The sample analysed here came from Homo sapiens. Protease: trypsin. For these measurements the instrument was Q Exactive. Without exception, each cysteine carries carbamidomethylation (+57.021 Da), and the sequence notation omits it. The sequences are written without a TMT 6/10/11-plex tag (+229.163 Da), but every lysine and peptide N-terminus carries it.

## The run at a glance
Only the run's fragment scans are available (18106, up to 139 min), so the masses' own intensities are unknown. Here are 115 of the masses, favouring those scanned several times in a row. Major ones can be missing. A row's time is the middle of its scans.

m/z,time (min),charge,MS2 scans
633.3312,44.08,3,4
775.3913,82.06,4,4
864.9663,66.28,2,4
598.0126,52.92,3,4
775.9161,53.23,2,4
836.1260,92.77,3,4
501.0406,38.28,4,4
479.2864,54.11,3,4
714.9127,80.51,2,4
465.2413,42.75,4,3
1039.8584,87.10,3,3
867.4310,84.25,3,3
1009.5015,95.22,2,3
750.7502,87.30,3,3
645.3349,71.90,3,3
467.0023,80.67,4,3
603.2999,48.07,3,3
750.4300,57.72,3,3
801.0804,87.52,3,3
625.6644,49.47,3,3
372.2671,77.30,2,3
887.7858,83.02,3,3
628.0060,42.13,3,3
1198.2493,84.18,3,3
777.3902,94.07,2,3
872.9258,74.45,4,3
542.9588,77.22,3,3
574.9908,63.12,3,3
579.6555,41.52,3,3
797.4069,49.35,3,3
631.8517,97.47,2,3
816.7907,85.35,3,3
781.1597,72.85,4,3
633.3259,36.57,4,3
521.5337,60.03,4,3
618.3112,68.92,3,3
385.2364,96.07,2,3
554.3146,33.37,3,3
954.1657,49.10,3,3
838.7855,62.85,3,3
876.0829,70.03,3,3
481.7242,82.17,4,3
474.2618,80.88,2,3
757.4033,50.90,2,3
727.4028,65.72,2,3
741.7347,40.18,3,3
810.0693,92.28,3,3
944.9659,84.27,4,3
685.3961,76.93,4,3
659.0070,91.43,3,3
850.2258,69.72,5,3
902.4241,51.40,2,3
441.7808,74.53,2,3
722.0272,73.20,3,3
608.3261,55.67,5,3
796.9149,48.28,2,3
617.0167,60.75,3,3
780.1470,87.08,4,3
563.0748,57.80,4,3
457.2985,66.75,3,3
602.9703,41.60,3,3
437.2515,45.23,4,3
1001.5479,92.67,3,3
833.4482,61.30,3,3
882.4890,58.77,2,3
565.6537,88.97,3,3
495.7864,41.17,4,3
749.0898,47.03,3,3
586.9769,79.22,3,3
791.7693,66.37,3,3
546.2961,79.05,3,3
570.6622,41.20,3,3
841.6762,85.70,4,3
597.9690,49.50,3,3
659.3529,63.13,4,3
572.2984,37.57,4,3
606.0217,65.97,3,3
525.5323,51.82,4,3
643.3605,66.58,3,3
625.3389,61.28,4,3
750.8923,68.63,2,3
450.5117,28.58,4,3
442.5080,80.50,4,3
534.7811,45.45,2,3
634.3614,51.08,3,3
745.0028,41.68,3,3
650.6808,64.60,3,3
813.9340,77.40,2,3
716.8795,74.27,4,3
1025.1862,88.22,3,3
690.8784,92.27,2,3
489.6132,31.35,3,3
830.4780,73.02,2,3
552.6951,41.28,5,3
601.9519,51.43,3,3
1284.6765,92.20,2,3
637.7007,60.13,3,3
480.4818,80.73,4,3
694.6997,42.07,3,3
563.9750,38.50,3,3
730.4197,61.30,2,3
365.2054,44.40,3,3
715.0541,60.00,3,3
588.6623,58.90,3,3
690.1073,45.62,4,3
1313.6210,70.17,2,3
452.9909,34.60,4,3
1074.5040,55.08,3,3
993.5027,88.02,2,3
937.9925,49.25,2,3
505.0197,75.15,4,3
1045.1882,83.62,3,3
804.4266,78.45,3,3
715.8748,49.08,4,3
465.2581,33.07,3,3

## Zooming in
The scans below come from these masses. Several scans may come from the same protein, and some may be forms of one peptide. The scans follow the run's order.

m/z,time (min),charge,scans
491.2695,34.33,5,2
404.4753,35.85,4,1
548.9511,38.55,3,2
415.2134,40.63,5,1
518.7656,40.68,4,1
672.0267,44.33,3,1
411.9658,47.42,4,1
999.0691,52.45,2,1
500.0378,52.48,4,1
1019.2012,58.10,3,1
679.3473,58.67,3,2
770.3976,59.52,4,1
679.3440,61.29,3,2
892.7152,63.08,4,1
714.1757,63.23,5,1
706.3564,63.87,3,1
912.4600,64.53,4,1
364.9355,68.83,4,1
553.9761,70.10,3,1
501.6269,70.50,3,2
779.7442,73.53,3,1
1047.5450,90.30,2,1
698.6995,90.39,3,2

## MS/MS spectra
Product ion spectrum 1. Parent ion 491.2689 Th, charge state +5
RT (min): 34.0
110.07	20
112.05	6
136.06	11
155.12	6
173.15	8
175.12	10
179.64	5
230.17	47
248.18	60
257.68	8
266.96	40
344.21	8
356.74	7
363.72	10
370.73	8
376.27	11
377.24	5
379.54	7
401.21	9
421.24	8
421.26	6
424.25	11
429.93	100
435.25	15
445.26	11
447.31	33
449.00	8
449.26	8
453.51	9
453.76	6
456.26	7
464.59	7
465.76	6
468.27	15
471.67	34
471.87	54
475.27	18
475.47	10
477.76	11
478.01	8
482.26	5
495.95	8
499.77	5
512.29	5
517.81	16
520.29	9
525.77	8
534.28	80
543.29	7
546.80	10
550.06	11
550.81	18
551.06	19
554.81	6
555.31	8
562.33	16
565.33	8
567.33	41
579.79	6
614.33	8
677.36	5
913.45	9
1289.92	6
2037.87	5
Putative IDs: none found

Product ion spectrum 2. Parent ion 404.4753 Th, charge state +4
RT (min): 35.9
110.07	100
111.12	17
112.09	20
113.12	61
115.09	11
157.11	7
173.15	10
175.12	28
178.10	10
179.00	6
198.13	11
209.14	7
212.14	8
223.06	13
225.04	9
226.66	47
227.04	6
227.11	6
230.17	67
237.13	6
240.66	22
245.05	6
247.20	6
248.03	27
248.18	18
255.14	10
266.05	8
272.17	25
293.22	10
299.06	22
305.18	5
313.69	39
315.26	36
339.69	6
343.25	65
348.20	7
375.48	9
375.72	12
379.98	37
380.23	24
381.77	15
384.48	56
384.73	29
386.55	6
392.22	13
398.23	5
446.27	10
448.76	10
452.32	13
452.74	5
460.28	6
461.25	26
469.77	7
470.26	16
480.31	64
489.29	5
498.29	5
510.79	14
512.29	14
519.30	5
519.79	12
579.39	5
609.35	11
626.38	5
Putative IDs:
  IHVSRS(ph)PTRPR	98%
Fragment assignments:
- 110.07: immonium H
- 112.09: immonium R-NH3
- 157.11: y1-H2O
- 175.12: y1
- 209.14: internal HV-CO
- 230.17: intact tag
- 237.13: internal HV
- 240.66: b2++
- 255.14: y2-NH3
- 272.17: y2
- 305.18: y5-NH3++
- 313.69: y5++
- 315.26: a1
- 343.25: b1
- 348.20: y6-H3PO4++
- 379.98: p-H3PO4++++
- 380.23: p-H3PO4++++ isotope
- 446.27: b6-H3PO4++
- 452.32: a2
- 469.77: y8-H3PO4++
- 480.31: b2
- 512.29: y4-NH3
- 519.30: y9-H3PO4++
- 579.39: b3
- 609.35: y5-NH3
- 626.38: y5

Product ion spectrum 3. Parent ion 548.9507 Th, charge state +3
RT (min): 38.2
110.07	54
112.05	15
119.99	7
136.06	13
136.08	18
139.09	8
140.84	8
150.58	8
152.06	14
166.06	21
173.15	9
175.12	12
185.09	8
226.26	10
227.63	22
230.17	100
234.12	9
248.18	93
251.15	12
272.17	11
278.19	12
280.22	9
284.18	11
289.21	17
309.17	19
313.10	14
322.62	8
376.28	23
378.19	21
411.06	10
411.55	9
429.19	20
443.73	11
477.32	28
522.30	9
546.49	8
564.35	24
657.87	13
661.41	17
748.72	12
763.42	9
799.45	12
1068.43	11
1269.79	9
Putative IDs:
  LHSYSS(ph)PSTK	65%
  LHSYS(ph)SPSTK	20%
  LHSY(ph)SSPSTK	10%
Fragment assignments, assuming the first:
- 110.07: immonium H
- 136.08: immonium Y
- 230.17: intact tag
- 284.18: b3++
- 376.28: y1
- 443.73: b6-H3PO4++
- 477.32: y2
- 564.35: y3
- 661.41: y4

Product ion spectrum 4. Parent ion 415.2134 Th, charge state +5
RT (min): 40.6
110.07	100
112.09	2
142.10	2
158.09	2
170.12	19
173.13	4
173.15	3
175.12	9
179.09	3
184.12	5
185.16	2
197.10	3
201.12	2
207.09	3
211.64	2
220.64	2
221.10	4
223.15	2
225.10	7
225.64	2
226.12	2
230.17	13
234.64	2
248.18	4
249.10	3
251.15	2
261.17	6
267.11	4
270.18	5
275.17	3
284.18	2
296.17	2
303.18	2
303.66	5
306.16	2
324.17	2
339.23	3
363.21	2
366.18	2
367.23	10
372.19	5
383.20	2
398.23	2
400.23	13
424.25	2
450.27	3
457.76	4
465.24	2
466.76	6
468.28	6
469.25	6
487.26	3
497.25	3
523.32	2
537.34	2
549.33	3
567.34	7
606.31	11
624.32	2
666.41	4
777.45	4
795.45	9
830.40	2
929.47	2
Putative IDs:
  HTVVEHLVSHHS(ph)PQR	95%
Fragment assignments:
- 110.07: immonium H
- 112.09: immonium R-NH3
- 158.09: y1-NH3
- 173.13: internal TV-CO
- 175.12: y1
- 184.12: b1++
- 197.10: internal SH-CO
- 201.12: internal TV
- 207.09: internal SH-H2O
- 223.15: internal HL-CO
- 225.10: internal SH
- 225.64: b2-H2O++
- 226.12: internal PQ
- 230.17: intact tag
- 234.64: b2++
- 249.10: internal EH-H2O
- 251.15: internal HL
- 267.11: internal EH
- 275.17: b3-H2O++
- 284.18: b3++
- 303.18: y2
- 303.66: y5-H3PO4++
- 306.16: internal VSH-H2O
- 324.17: internal VSH
- 339.23: a1
- 366.18: internal VEH
- 367.23: b1
- 372.19: y6-H3PO4++
- 383.20: y3-NH3
- 398.23: b5++
- 400.23: y3
- 450.27: b2-H2O
- 457.76: b6-H2O++
- 465.24: y8-H3PO4++
- 466.76: b6++
- 468.28: b2
- 469.25: y4-H3PO4
- 549.33: b3-H2O
- 567.34: b3
- 606.31: y5-H3PO4
- 666.41: b4
- 777.45: b5-H2O
- 795.45: b5
- 830.40: y7-H3PO4
- 929.47: y8-H3PO4

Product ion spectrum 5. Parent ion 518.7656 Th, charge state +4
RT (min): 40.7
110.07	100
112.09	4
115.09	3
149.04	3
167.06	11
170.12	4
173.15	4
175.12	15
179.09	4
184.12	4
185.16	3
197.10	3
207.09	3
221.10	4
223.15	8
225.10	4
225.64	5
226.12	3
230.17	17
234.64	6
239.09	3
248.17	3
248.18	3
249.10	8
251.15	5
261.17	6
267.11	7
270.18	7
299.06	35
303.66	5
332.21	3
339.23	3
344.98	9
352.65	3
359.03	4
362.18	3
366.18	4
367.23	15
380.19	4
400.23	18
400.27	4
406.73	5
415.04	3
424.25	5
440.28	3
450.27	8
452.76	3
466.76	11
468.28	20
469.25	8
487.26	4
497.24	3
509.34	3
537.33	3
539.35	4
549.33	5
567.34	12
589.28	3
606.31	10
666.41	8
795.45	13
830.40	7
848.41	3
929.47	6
The same neutral mass as scan 4, at another charge and at about the same time. Recurring here: scan 4's b2, b2++, b3, b4, b5, b6++, y1 and y3.
Putative IDs:
  HTVVEHLVSHHS(ph)PQR	99%
Fragment assignments:
- 110.07: immonium H
- 112.09: immonium R-NH3
- 175.12: y1
- 184.12: b1++
- 197.10: internal SH-CO
- 207.09: internal SH-H2O
- 223.15: internal HL-CO
- 225.10: internal SH
- 225.64: b2-H2O++
- 226.12: internal PQ
- 230.17: intact tag
- 234.64: b2++
- 249.10: internal EH-H2O
- 251.15: internal HL
- 267.11: internal EH
- 303.66: y5-H3PO4++
- 339.23: a1
- 352.65: y5++
- 362.18: internal EHL-H2O
- 366.18: internal VEH
- 367.23: b1
- 380.19: internal EHL
- 400.23: y3
- 440.28: a2
- 450.27: b2-H2O
- 466.76: b6++
- 468.28: b2
- 469.25: y4-H3PO4
- 539.35: a3
- 549.33: b3-H2O
- 567.34: b3
- 606.31: y5-H3PO4
- 666.41: b4
- 795.45: b5
- 830.40: y7-H3PO4
- 929.47: y8-H3PO4

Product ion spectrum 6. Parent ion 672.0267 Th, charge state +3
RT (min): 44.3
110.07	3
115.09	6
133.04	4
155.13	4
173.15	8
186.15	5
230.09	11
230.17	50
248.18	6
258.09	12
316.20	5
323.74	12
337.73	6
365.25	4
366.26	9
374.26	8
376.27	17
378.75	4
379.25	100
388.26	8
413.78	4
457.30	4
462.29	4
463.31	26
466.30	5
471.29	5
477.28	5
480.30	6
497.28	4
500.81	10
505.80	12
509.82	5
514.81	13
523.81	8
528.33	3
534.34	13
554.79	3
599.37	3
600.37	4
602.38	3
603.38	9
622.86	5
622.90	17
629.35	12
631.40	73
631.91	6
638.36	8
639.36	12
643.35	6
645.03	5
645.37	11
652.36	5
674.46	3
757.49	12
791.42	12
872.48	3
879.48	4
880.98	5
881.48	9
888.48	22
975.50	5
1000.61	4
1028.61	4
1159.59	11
Putative IDs:
  SKT(ph)PSSPCPASK	98%
Fragment assignments:
- 133.04: immonium C(cam)
- 230.09: internal PC-CO
- 230.17: intact tag
- 258.09: internal PC
- 316.20: y4++
- 337.73: b2++
- 376.27: y1
- 379.25: b3-H3PO4++
- 463.31: y2
- 471.29: b5-H3PO4++
- 514.81: b6-H3PO4++
- 534.34: y3
- 554.79: b6-H2O++
- 631.40: y4
- 639.36: p-H3PO4+++
- 643.35: b8-H3PO4++
- 674.46: b2
- 757.49: b3-H3PO4
- 791.42: y5
- 888.48: y6
- 975.50: y7
- 1028.61: b6-H3PO4
- 1159.59: y9

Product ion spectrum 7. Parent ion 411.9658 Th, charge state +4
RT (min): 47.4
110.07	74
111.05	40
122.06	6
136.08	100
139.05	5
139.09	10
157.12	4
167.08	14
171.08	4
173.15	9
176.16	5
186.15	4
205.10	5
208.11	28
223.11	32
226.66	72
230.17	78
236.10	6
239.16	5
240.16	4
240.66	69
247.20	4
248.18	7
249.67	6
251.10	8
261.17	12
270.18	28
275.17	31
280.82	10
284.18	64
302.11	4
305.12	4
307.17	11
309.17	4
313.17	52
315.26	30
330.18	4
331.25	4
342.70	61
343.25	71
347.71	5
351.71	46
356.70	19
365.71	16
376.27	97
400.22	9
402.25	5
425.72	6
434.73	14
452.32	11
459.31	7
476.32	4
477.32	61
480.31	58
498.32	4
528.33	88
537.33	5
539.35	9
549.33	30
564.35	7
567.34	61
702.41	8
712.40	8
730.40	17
Putative IDs:
  LHSYS(ph)SPSTK	70%
  LHSYSS(ph)PSTK	30%
Fragment assignments, assuming the first:
- 110.07: immonium H
- 136.08: immonium Y
- 223.11: internal SY-CO
- 230.17: intact tag
- 239.16: y2++
- 240.66: b2++
- 251.10: internal SY
- 275.17: b3-H2O++
- 284.18: b3++
- 315.26: a1
- 343.25: b1
- 356.70: b4-H2O++
- 365.71: b4++
- 376.27: y1
- 400.22: b5-H3PO4++
- 452.32: a2
- 459.31: y2-H2O
- 477.32: y2
- 480.31: b2
- 539.35: a3
- 549.33: b3-H2O
- 564.35: y3
- 567.34: b3
- 702.41: a4
- 712.40: b4-H2O
- 730.40: b4

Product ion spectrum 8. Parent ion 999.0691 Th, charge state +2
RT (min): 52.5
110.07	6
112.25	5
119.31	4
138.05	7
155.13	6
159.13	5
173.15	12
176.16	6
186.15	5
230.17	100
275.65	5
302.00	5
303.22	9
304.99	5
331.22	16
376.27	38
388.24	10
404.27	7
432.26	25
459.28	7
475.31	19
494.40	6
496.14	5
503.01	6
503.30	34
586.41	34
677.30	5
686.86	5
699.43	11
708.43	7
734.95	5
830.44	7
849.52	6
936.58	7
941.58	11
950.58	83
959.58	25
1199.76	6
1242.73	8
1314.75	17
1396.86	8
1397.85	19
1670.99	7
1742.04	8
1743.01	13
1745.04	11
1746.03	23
Putative IDs:
  TTAPTEGKS(ph)PLK	95%
Fragment assignments:
- 230.17: intact tag
- 303.22: a1
- 331.22: b1
- 376.27: y1
- 404.27: a2
- 432.26: b2
- 475.31: a3
- 503.30: b3
- 586.41: y3
- 830.44: b6
- 1396.86: y9-H3PO4

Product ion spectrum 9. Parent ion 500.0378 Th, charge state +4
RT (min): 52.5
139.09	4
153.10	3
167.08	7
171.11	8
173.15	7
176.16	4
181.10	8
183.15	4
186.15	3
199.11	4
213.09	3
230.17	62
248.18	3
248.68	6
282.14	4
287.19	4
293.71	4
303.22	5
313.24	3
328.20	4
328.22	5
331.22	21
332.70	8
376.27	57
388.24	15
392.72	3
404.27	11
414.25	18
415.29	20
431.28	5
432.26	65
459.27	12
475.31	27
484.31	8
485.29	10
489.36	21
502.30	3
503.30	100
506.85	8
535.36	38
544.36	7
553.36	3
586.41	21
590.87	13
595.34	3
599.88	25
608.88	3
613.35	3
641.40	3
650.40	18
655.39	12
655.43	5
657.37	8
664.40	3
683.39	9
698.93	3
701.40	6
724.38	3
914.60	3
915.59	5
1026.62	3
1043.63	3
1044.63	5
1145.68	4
Same neutral mass as scan 8, in a different charge state and at about the same time. Recurring here: that scan's b1, b2, b3, y1 and y3.
Putative IDs:
  TTAPTEGKS(ph)PLK	99%
Fragment assignments:
- 171.11: internal PT-CO
- 181.10: internal PT-H2O
- 199.11: internal PT
- 230.17: intact tag
- 293.71: y3++
- 303.22: a1
- 328.22: y4-H3PO4++
- 331.22: b1
- 376.27: y1
- 404.27: a2
- 414.25: b2-H2O
- 415.29: internal GK
- 432.26: b2
- 475.31: a3
- 485.29: b3-H2O
- 489.36: y2
- 503.30: b3
- 506.85: y5-H3PO4++
- 535.36: y6-H3PO4++
- 586.41: y3
- 599.88: y7-H3PO4++
- 650.40: y8-H3PO4++
- 655.43: y4-H3PO4
- 657.37: b9-H3PO4++
- 683.39: b5-H2O
- 698.93: y9-H3PO4++
- 701.40: b5

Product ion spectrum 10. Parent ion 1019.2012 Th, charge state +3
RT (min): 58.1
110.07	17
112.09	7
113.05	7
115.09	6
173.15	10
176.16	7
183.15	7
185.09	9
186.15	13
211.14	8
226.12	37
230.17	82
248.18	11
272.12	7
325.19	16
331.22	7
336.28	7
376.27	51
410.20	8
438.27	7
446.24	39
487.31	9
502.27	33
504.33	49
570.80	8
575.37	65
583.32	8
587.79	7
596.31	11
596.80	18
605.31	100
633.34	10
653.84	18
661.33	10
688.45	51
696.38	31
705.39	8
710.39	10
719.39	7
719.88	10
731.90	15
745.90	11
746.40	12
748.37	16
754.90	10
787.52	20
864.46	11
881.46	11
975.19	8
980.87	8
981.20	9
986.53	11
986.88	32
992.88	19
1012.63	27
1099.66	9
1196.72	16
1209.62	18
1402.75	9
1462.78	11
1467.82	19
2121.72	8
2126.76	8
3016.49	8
Putative IDs:
  TDSQSVRHS(ph)PIAPSSPSPQVLAQK	99%
Fragment assignments:
- 110.07: immonium H
- 112.09: immonium R-NH3
- 183.15: internal PI-CO
- 185.09: internal PS
- 211.14: internal PI
- 226.12: internal PQ
- 230.17: intact tag
- 272.12: internal PSS
- 325.19: internal PQV
- 331.22: b1
- 376.27: y1
- 410.20: internal PSPQ
- 438.27: internal PQVL
- 446.24: b2
- 487.31: y2-NH3
- 502.27: b7++
- 504.33: y2
- 570.80: b8++
- 575.37: y3
- 605.31: b9-H3PO4++
- 633.34: a4
- 653.84: b10-H3PO4++
- 661.33: b4
- 688.45: y4
- 745.90: b12-H3PO4++
- 746.40: b12-H3PO4++ isotope
- 748.37: b5
- 787.52: y5
- 881.46: b15-H3PO4++
- 1012.63: y7
- 1099.66: y8
- 1196.72: y9
- 1209.62: b9-H3PO4
- 1467.82: y12

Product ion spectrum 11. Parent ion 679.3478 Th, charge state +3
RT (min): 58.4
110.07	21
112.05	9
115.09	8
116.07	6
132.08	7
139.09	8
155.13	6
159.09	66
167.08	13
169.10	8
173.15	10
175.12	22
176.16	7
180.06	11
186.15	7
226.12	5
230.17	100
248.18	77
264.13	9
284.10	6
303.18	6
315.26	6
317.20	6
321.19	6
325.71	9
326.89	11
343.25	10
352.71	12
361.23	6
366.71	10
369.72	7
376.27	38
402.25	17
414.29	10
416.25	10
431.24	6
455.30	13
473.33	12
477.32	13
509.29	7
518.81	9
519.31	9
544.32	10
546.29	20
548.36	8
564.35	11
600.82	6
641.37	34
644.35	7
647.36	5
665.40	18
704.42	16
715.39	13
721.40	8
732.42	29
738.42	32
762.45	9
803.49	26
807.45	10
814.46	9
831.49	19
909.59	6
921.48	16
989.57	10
Putative IDs:
  RTSSAVWNS(ph)PPLQGAR	99%
Fragment assignments:
- 159.09: immonium W
- 175.12: y1
- 230.17: intact tag
- 303.18: y3
- 321.19: y6++
- 366.71: b5++
- 369.72: y7++
- 416.25: b6++
- 431.24: y4
- 509.29: b7++
- 544.32: y5
- 600.82: b9-H3PO4++
- 641.37: y6
- 644.35: b4-NH3
- 704.42: a5
- 715.39: b5-NH3
- 721.40: y7-NH3
- 732.42: b5
- 738.42: y7
- 803.49: a6
- 807.45: y8-H3PO4
- 814.46: b6-NH3
- 831.49: b6
- 921.48: y9-H3PO4

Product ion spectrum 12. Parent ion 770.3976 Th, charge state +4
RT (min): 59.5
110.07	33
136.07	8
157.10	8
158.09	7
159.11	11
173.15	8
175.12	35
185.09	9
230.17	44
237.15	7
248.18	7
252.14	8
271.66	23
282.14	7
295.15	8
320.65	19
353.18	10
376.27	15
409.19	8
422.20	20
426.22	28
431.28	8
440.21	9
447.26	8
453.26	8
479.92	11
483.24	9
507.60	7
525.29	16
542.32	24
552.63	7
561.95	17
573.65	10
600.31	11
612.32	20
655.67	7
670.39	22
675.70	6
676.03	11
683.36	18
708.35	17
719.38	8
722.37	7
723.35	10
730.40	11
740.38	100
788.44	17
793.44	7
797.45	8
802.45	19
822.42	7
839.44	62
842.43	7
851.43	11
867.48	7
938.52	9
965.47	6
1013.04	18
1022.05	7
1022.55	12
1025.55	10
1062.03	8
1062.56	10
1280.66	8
Putative IDs:
  SRS(ph)PLDKDTYPPSASVVGASVGGHR	98%
Fragment assignments:
- 110.07: immonium H
- 136.07: immonium Y
- 157.10: internal VG
- 158.09: y1-NH3
- 175.12: y1
- 185.09: internal PS
- 230.17: intact tag
- 237.15: b2++
- 271.66: b3-H3PO4++
- 282.14: internal PPS
- 295.15: y2-NH3
- 320.65: b3++
- 353.18: internal PPSA
- 409.19: y4-NH3
- 426.22: y4
- 440.21: internal PPSAS
- 479.92: b8+++
- 483.24: b6++
- 525.29: y5
- 542.32: b3-H3PO4
- 600.31: b11+++
- 612.32: y6
- 670.39: b8-H3PO4++
- 683.36: y7
- 719.38: b8++
- 722.37: y8-H2O
- 723.35: y8-NH3
- 740.38: y8
- 802.45: b10-H3PO4++
- 822.42: y9-NH3
- 839.44: y9
- 842.43: b10-H2O++
- 851.43: b10++
- 867.48: b6-H3PO4
- 938.52: y10
- 965.47: b6
- 1022.05: b15-H3PO4++
- 1022.55: b15-H3PO4++ isotope
- 1025.55: y11
- 1062.03: b15-H2O++
- 1280.66: y14

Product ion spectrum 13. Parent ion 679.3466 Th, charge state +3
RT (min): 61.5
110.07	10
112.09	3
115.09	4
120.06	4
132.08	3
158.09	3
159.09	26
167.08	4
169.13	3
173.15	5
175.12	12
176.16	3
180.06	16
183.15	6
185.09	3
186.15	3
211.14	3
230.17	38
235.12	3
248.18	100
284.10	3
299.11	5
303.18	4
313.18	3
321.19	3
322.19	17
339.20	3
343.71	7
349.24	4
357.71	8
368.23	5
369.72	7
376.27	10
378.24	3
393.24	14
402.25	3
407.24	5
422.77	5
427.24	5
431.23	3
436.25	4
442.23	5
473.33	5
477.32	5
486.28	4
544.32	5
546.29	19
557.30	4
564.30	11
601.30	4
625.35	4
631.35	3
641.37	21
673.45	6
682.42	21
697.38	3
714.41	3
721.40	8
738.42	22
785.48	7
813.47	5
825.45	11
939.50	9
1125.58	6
The same precursor as scan 11, but 3 min later. A modification may sit on another residue here, which would move the fragments between the two sites. Recurring here: that scan's y1, y3, y4, y5, y6, y6++, y7 and y7++.
Putative IDs:
  RTSS(ph)AVWNSPPLQGAR	65%
  RTS(ph)SAVWNSPPLQGAR	20%
  RT(ph)SSAVWNSPPLQGAR	10%
Fragment assignments, assuming the first:
- 112.09: immonium R-NH3
- 158.09: y1-NH3
- 159.09: immonium W
- 175.12: y1
- 230.17: intact tag
- 303.18: y3
- 321.19: y6++
- 322.19: b4-H3PO4++
- 339.20: internal PLQ
- 357.71: b5-H3PO4++
- 369.72: y7++
- 407.24: b6-H3PO4++
- 431.23: y4
- 436.25: internal PPLQ
- 544.32: y5
- 557.30: b8-H3PO4++
- 641.37: y6
- 714.41: b5-H3PO4
- 721.40: y7-NH3
- 738.42: y7
- 813.47: b6-H3PO4
- 825.45: y8
- 939.50: y9
- 1125.58: y10

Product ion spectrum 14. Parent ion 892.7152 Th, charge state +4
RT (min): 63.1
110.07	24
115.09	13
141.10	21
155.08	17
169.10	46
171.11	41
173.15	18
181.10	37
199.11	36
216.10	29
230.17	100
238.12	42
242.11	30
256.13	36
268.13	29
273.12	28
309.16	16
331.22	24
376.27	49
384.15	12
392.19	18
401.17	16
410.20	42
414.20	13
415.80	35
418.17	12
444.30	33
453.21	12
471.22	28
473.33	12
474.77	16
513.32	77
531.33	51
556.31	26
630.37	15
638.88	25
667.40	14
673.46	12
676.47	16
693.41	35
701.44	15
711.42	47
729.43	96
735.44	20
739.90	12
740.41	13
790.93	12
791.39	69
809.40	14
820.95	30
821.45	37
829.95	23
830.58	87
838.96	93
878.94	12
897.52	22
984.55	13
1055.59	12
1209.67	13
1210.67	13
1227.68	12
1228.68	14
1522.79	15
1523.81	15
Putative IDs:
  TLSPTPASATAPTSQGIPT(ph)SDEESTPKK picked at isotope +1	40%
  TLSPTPASATAPTS(ph)QGIPTSDEESTPKK picked at isotope +1	20%
  TLSPTPASATAPT(ph)SQGIPTSDEESTPKK picked at isotope +1	10%
  TLSPTPASAT(ph)APTSQGIPTSDEESTPKK picked at isotope +1	10%
  anything else	20%
Fragment assignments, assuming the first:
- 230.17: intact tag
- 238.12: internal PAS-H2O
- 256.13: internal PAS
- 273.12: internal SQG
- 331.22: b1
- 376.27: y1
- 414.20: internal PTSQ
- 415.80: y3++
- 444.30: b2
- 471.22: internal PTSQG
- 513.32: b3-H2O
- 531.33: b3
- 638.88: y7++
- 701.44: a5
- 711.42: b5-H2O
- 729.43: b5
- 739.90: y9++
- 740.41: y9++ isotope
- 829.95: y11-H3PO4++
- 830.58: y3
- 878.94: y11++
- 897.52: b7
- 984.55: b8
- 1055.59: b9
- 1209.67: b11-H2O
- 1210.67: b11-H2O isotope
- 1227.68: b11
- 1228.68: b11 isotope

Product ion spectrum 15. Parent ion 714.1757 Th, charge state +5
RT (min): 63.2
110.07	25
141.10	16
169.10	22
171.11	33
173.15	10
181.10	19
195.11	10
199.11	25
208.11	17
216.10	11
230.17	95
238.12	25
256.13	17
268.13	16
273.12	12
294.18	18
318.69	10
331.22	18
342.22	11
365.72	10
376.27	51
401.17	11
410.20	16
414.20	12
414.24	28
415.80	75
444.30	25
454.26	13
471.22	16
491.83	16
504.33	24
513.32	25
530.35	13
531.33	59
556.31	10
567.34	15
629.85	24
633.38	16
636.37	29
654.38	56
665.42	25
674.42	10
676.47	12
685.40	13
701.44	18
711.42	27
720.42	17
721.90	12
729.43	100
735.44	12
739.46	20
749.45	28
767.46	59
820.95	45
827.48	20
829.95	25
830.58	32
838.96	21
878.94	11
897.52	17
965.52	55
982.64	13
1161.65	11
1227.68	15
Putative IDs:
  TLSPTPASATAPTSQGIPTS(ph)DEESTPKK	30%
  TLSPTPASATAPTSQGIPT(ph)SDEESTPKK	25%
  TLSPTPASATAPTSQGIPTSDEEST(ph)PKK	10%
  TLSPTPASATAPTS(ph)QGIPTSDEESTPKK	5%
  anything else	30%
Fragment assignments, assuming the first:
- 230.17: intact tag
- 238.12: internal PAS-H2O
- 256.13: internal PAS
- 273.12: internal SQG
- 331.22: b1
- 376.27: y1
- 414.20: internal PTSQ
- 415.80: y3++
- 444.30: b2
- 471.22: internal PTSQG
- 513.32: b3-H2O
- 531.33: b3
- 701.44: a5
- 711.42: b5-H2O
- 729.43: b5
- 829.95: y11-H3PO4++
- 830.58: y3
- 878.94: y11++
- 897.52: b7
- 1227.68: b11

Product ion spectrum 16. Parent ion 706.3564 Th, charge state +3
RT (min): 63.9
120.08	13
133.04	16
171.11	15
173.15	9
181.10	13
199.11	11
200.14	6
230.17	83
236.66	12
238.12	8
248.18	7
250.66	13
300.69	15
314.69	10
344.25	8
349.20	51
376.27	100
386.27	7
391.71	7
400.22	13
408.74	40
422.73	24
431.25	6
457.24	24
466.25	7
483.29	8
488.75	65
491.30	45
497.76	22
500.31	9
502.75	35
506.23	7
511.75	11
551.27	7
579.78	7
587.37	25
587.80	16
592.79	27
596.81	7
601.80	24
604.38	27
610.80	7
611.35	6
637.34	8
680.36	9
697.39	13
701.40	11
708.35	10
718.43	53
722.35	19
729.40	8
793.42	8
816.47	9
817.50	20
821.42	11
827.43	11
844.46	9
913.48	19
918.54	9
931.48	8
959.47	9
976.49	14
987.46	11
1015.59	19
Putative IDs:
  RNQS(ph)FCPTVNLDK	99%
Fragment assignments:
- 120.08: immonium F
- 133.04: immonium C(cam)
- 171.11: internal PT-CO
- 181.10: internal PT-H2O
- 199.11: internal PT
- 230.17: intact tag
- 250.66: b2++
- 314.69: b3++
- 349.20: b4-H3PO4++
- 376.27: y1
- 386.27: b1
- 422.73: b5-H3PO4++
- 483.29: b2-NH3
- 491.30: y2
- 500.31: b2
- 502.75: b6-H3PO4++
- 551.27: b7-H3PO4++
- 601.80: b8-H3PO4++
- 604.38: y3
- 611.35: b3-NH3
- 697.39: b4-H3PO4
- 701.40: y4-NH3
- 708.35: b10-H3PO4++
- 718.43: y4
- 817.50: y5
- 844.46: b5-H3PO4
- 918.54: y6
- 1015.59: y7

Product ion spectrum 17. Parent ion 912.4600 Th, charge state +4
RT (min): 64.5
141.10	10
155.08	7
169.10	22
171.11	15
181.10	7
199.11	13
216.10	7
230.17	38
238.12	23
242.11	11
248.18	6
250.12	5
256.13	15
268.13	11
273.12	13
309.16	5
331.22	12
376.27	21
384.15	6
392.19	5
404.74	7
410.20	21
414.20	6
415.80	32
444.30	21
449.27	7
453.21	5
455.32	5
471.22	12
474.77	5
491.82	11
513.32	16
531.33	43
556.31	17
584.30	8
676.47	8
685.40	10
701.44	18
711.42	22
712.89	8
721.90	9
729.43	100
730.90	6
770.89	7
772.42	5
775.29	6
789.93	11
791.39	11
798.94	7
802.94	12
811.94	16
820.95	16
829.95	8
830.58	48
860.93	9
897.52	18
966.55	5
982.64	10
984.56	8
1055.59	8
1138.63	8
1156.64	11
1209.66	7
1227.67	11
Putative IDs:
  TLSPTPASATAPTS(ph)QGIPTS(ph)DEESTPKK	25%
  TLSPTPASATAPT(ph)SQGIPTS(ph)DEESTPKK	20%
  TLSPTPASATAPTS(ph)QGIPTSDEEST(ph)PKK	10%
  TLSPTPASATAPT(ph)SQGIPTSDEEST(ph)PKK	5%
  anything else	40%
Fragment assignments, assuming the first:
- 141.10: internal PA-CO
- 169.10: internal PA
- 171.11: internal GI
- 181.10: internal PT-H2O
- 199.11: internal PT
- 230.17: intact tag
- 238.12: internal PAS-H2O
- 256.13: internal PAS
- 331.22: b1
- 376.27: y1
- 415.80: y3++
- 444.30: b2
- 455.32: internal PK
- 513.32: b3-H2O
- 531.33: b3
- 701.44: a5
- 711.42: b5-H2O
- 729.43: b5
- 730.90: y9-H3PO4++
- 770.89: y9-H2O++
- 829.95: y11-H3PO4++
- 830.58: y3
- 897.52: b7
- 966.55: b8-H2O
- 984.56: b8
- 1055.59: b9
- 1138.63: b10-H2O
- 1156.64: b10
- 1209.66: b11-H2O
- 1227.67: b11

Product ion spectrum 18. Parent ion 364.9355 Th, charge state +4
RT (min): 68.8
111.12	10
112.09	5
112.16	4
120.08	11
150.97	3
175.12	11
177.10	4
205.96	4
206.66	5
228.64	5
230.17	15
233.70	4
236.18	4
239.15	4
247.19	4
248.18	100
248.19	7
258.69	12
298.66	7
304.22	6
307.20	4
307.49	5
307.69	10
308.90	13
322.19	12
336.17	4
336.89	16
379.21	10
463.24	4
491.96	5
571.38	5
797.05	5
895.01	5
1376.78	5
Putative IDs: no peptide assigned

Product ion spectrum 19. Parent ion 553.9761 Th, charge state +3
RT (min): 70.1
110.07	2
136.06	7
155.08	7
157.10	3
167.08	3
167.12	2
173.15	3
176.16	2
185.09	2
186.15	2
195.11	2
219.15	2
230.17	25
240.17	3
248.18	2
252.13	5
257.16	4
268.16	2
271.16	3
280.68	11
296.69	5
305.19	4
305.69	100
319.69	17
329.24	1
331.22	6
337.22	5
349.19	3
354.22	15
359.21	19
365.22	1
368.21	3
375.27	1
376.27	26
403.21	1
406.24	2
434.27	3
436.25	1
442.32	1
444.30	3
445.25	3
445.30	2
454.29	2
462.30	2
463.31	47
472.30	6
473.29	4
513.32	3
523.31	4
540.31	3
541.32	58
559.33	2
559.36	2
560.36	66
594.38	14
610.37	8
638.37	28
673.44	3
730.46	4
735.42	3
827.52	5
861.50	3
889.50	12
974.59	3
Putative IDs:
  ELS(ph)PPPGLPSK	99%
Fragment assignments:
- 155.08: internal PG
- 157.10: internal PS-CO
- 167.08: internal PS-H2O
- 167.12: internal PP-CO
- 185.09: internal PS
- 195.11: internal PP
- 230.17: intact tag
- 252.13: internal PPG
- 268.16: internal PGL
- 280.68: y3++
- 331.22: a1
- 337.22: y4++
- 349.19: internal PPPG
- 359.21: b1
- 365.22: internal PPGL
- 376.27: y1
- 444.30: a2
- 445.30: y2-H2O
- 454.29: b2-H2O
- 463.31: y2
- 472.30: b2
- 541.32: b3-H3PO4
- 559.33: internal PPPGLP
- 560.36: y3
- 638.37: b4-H3PO4
- 673.44: y4
- 730.46: y5
- 735.42: b5-H3PO4
- 827.52: y6
- 889.50: b7-H3PO4

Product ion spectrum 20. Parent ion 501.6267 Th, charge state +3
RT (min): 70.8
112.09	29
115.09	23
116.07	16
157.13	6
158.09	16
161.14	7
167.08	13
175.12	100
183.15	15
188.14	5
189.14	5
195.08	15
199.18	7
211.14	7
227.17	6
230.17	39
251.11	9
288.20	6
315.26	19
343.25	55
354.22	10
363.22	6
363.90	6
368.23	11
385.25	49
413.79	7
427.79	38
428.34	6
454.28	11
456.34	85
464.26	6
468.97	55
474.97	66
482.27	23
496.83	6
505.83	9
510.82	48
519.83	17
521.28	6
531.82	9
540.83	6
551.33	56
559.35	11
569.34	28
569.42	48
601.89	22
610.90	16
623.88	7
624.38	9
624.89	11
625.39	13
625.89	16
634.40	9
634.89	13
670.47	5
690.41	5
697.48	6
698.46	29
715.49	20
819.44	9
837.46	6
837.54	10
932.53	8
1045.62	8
Putative IDs:
  LLLERPS(ph)PIR	99%
Fragment assignments:
- 112.09: immonium R-NH3
- 158.09: y1-NH3
- 175.12: y1
- 183.15: internal PI-CO
- 199.18: internal LL-CO
- 211.14: internal PI
- 227.17: internal LL
- 230.17: intact tag
- 288.20: y2
- 315.26: a1
- 343.25: b1
- 354.22: y6-H3PO4++
- 368.23: y3-NH3
- 385.25: y3
- 427.79: b5++
- 428.34: a2
- 454.28: y4-H3PO4
- 456.34: b2
- 468.97: p-H3PO4+++
- 510.82: b7-H3PO4++
- 531.82: y9-H3PO4++
- 551.33: y5-H3PO4
- 559.35: b8-H3PO4++
- 569.42: b3
- 670.47: a4
- 698.46: b4
- 837.54: b5-NH3

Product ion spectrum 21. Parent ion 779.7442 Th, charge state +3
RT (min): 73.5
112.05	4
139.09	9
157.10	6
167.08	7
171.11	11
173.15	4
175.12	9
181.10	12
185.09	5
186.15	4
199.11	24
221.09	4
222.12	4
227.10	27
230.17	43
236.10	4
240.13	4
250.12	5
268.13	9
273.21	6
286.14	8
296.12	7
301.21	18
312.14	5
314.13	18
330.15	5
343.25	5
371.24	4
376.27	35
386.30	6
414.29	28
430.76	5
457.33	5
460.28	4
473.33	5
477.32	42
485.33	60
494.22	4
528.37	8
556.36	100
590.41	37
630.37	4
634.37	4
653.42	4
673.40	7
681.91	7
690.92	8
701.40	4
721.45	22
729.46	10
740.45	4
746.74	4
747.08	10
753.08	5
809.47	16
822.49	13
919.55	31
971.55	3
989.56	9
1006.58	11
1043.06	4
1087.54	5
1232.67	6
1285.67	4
Putative IDs:
  ALAAPSS(ph)PTPESPTMLTK	95%
Fragment assignments:
- 157.10: internal PS-CO
- 167.08: internal PS-H2O
- 171.11: internal PT-CO
- 181.10: internal PT-H2O
- 185.09: internal PS
- 199.11: internal PT
- 227.10: internal PE
- 230.17: intact tag
- 240.13: internal AAP
- 268.13: internal SPT-H2O
- 273.21: a1
- 286.14: internal SPT
- 296.12: internal PES-H2O
- 301.21: b1
- 312.14: internal PTM-H2O
- 314.13: internal PES
- 330.15: internal PTM
- 376.27: y1
- 386.30: a2
- 414.29: b2
- 457.33: a3
- 460.28: y6++
- 477.32: y2
- 485.33: b3
- 528.37: a4
- 556.36: b4
- 590.41: y3
- 653.42: b5
- 721.45: y4
- 740.45: b6
- 747.08: p-H3PO4+++
- 809.47: b7-H3PO4
- 822.49: y5
- 919.55: y6
- 1006.58: y7
- 1087.54: b9-H2O
- 1232.67: y9

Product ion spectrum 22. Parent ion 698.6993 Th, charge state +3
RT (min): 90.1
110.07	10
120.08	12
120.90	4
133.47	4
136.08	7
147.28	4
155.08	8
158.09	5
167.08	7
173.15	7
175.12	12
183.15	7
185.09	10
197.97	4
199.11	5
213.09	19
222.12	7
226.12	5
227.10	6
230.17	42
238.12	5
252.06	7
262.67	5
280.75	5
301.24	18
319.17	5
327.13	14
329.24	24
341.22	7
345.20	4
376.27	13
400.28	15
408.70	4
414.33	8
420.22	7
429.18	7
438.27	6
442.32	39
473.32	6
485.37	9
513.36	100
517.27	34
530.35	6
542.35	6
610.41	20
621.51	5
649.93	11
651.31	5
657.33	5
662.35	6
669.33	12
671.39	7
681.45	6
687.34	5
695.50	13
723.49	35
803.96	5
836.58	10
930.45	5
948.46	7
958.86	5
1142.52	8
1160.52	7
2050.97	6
Putative IDs:
  VLAPILPDNFST(ph)PTGSR	75%
  VLAPILPDNFS(ph)TPTGSR	20%
Fragment assignments, assuming the first:
- 120.08: immonium F
- 158.09: y1-NH3
- 175.12: y1
- 185.09: internal PD-CO
- 199.11: internal PT
- 213.09: internal PD
- 230.17: intact tag
- 301.24: a1
- 319.17: y3
- 327.13: internal PDN
- 329.24: b1
- 414.33: a2
- 420.22: y4
- 442.32: b2
- 485.37: a3
- 513.36: b3
- 517.27: y5
- 610.41: b4
- 687.34: y7-H3PO4
- 695.50: a5
- 723.49: b5
- 836.58: b6
- 948.46: y9-H3PO4
- 1160.52: y11-H3PO4

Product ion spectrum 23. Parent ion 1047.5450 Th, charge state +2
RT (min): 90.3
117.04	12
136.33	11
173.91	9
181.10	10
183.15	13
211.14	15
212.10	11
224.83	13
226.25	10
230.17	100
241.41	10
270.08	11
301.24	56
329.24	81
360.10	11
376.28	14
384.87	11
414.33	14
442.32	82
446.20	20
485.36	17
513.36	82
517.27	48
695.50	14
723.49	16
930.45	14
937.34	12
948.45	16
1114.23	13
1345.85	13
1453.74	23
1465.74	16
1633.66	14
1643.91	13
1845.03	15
Putative IDs:
  VLAPILPDNFST(ph)PTGSR	75%
  VLAPILPDNFS(ph)TPTGSR	15%
Fragment assignments, assuming the first:
- 183.15: internal PI-CO
- 211.14: internal PI
- 230.17: intact tag
- 301.24: a1
- 329.24: b1
- 414.33: a2
- 442.32: b2
- 485.36: a3
- 513.36: b3
- 517.27: y5
- 695.50: a5
- 723.49: b5
- 948.45: y9-H3PO4

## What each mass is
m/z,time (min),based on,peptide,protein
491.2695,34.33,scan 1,not assigned,-
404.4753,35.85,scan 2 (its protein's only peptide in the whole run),IHVSRS(ph)PTRPR,ZNF672 (rests on one peptide)
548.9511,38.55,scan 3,LHSYSS(ph)PSTK (site uncertain),RBM15
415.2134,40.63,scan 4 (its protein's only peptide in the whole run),HTVVEHLVSHHS(ph)PQR,ZNF362 (rests on one peptide)
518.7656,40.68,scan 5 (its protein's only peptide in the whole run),HTVVEHLVSHHS(ph)PQR,ZNF362 (rests on one peptide)
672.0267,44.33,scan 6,SKT(ph)PSSPCPASK,INCENP
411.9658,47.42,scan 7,LHSYS(ph)SPSTK (site uncertain),RBM15
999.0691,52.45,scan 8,TTAPTEGKS(ph)PLK,RBM15
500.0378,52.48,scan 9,TTAPTEGKS(ph)PLK,RBM15
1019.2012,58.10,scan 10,TDSQSVRHS(ph)PIAPSSPSPQVLAQK,INCENP
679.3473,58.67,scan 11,RTSSAVWNS(ph)PPLQGAR,INCENP
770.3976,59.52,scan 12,SRS(ph)PLDKDTYPPSASVVGASVGGHR,RBM15
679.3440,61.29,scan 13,RTSS(ph)AVWNSPPLQGAR (site uncertain),INCENP
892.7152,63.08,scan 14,TLSPTPASATAPTSQGIPT(ph)SDEESTPKK picked at isotope +1 (only a guess),"INCENP, if the peptide is right"
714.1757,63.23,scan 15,TLSPTPASATAPTSQGIPTS(ph)DEESTPKK (only a guess),"INCENP, if the peptide is right"
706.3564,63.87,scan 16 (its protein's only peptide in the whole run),RNQS(ph)FCPTVNLDK,RPL27A (rests on one peptide)
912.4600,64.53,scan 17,TLSPTPASATAPTS(ph)QGIPTS(ph)DEESTPKK (only a guess),"INCENP, if the peptide is right"
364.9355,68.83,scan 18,not assigned,-
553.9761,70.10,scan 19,ELS(ph)PPPGLPSK,KIF21A
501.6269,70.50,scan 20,LLLERPS(ph)PIR,RBM15
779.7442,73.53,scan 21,ALAAPSS(ph)PTPESPTMLTK,INCENP
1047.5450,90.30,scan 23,VLAPILPDNFST(ph)PTGSR (site uncertain),INCENP
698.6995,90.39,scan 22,VLAPILPDNFST(ph)PTGSR (site uncertain),INCENP

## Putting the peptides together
- Scans 3, 7, 8, 9, 12 and 20: 4 peptides of RNA-binding protein 15 (RBM15, Q96T37). These scans cover residues 123-132, 257-281, 694-703 and 733-744 of its 977 residues.
- Scans 6, 10, 11, 13, 21, 22 and 23: 5 peptides of Inner centromere protein (INCENP, Q9NQS7). These scans cover residues 137-154, 281-321, 476-487 and 891-906 of its 918 residues. Scans 14, 15 and 17 may belong here too.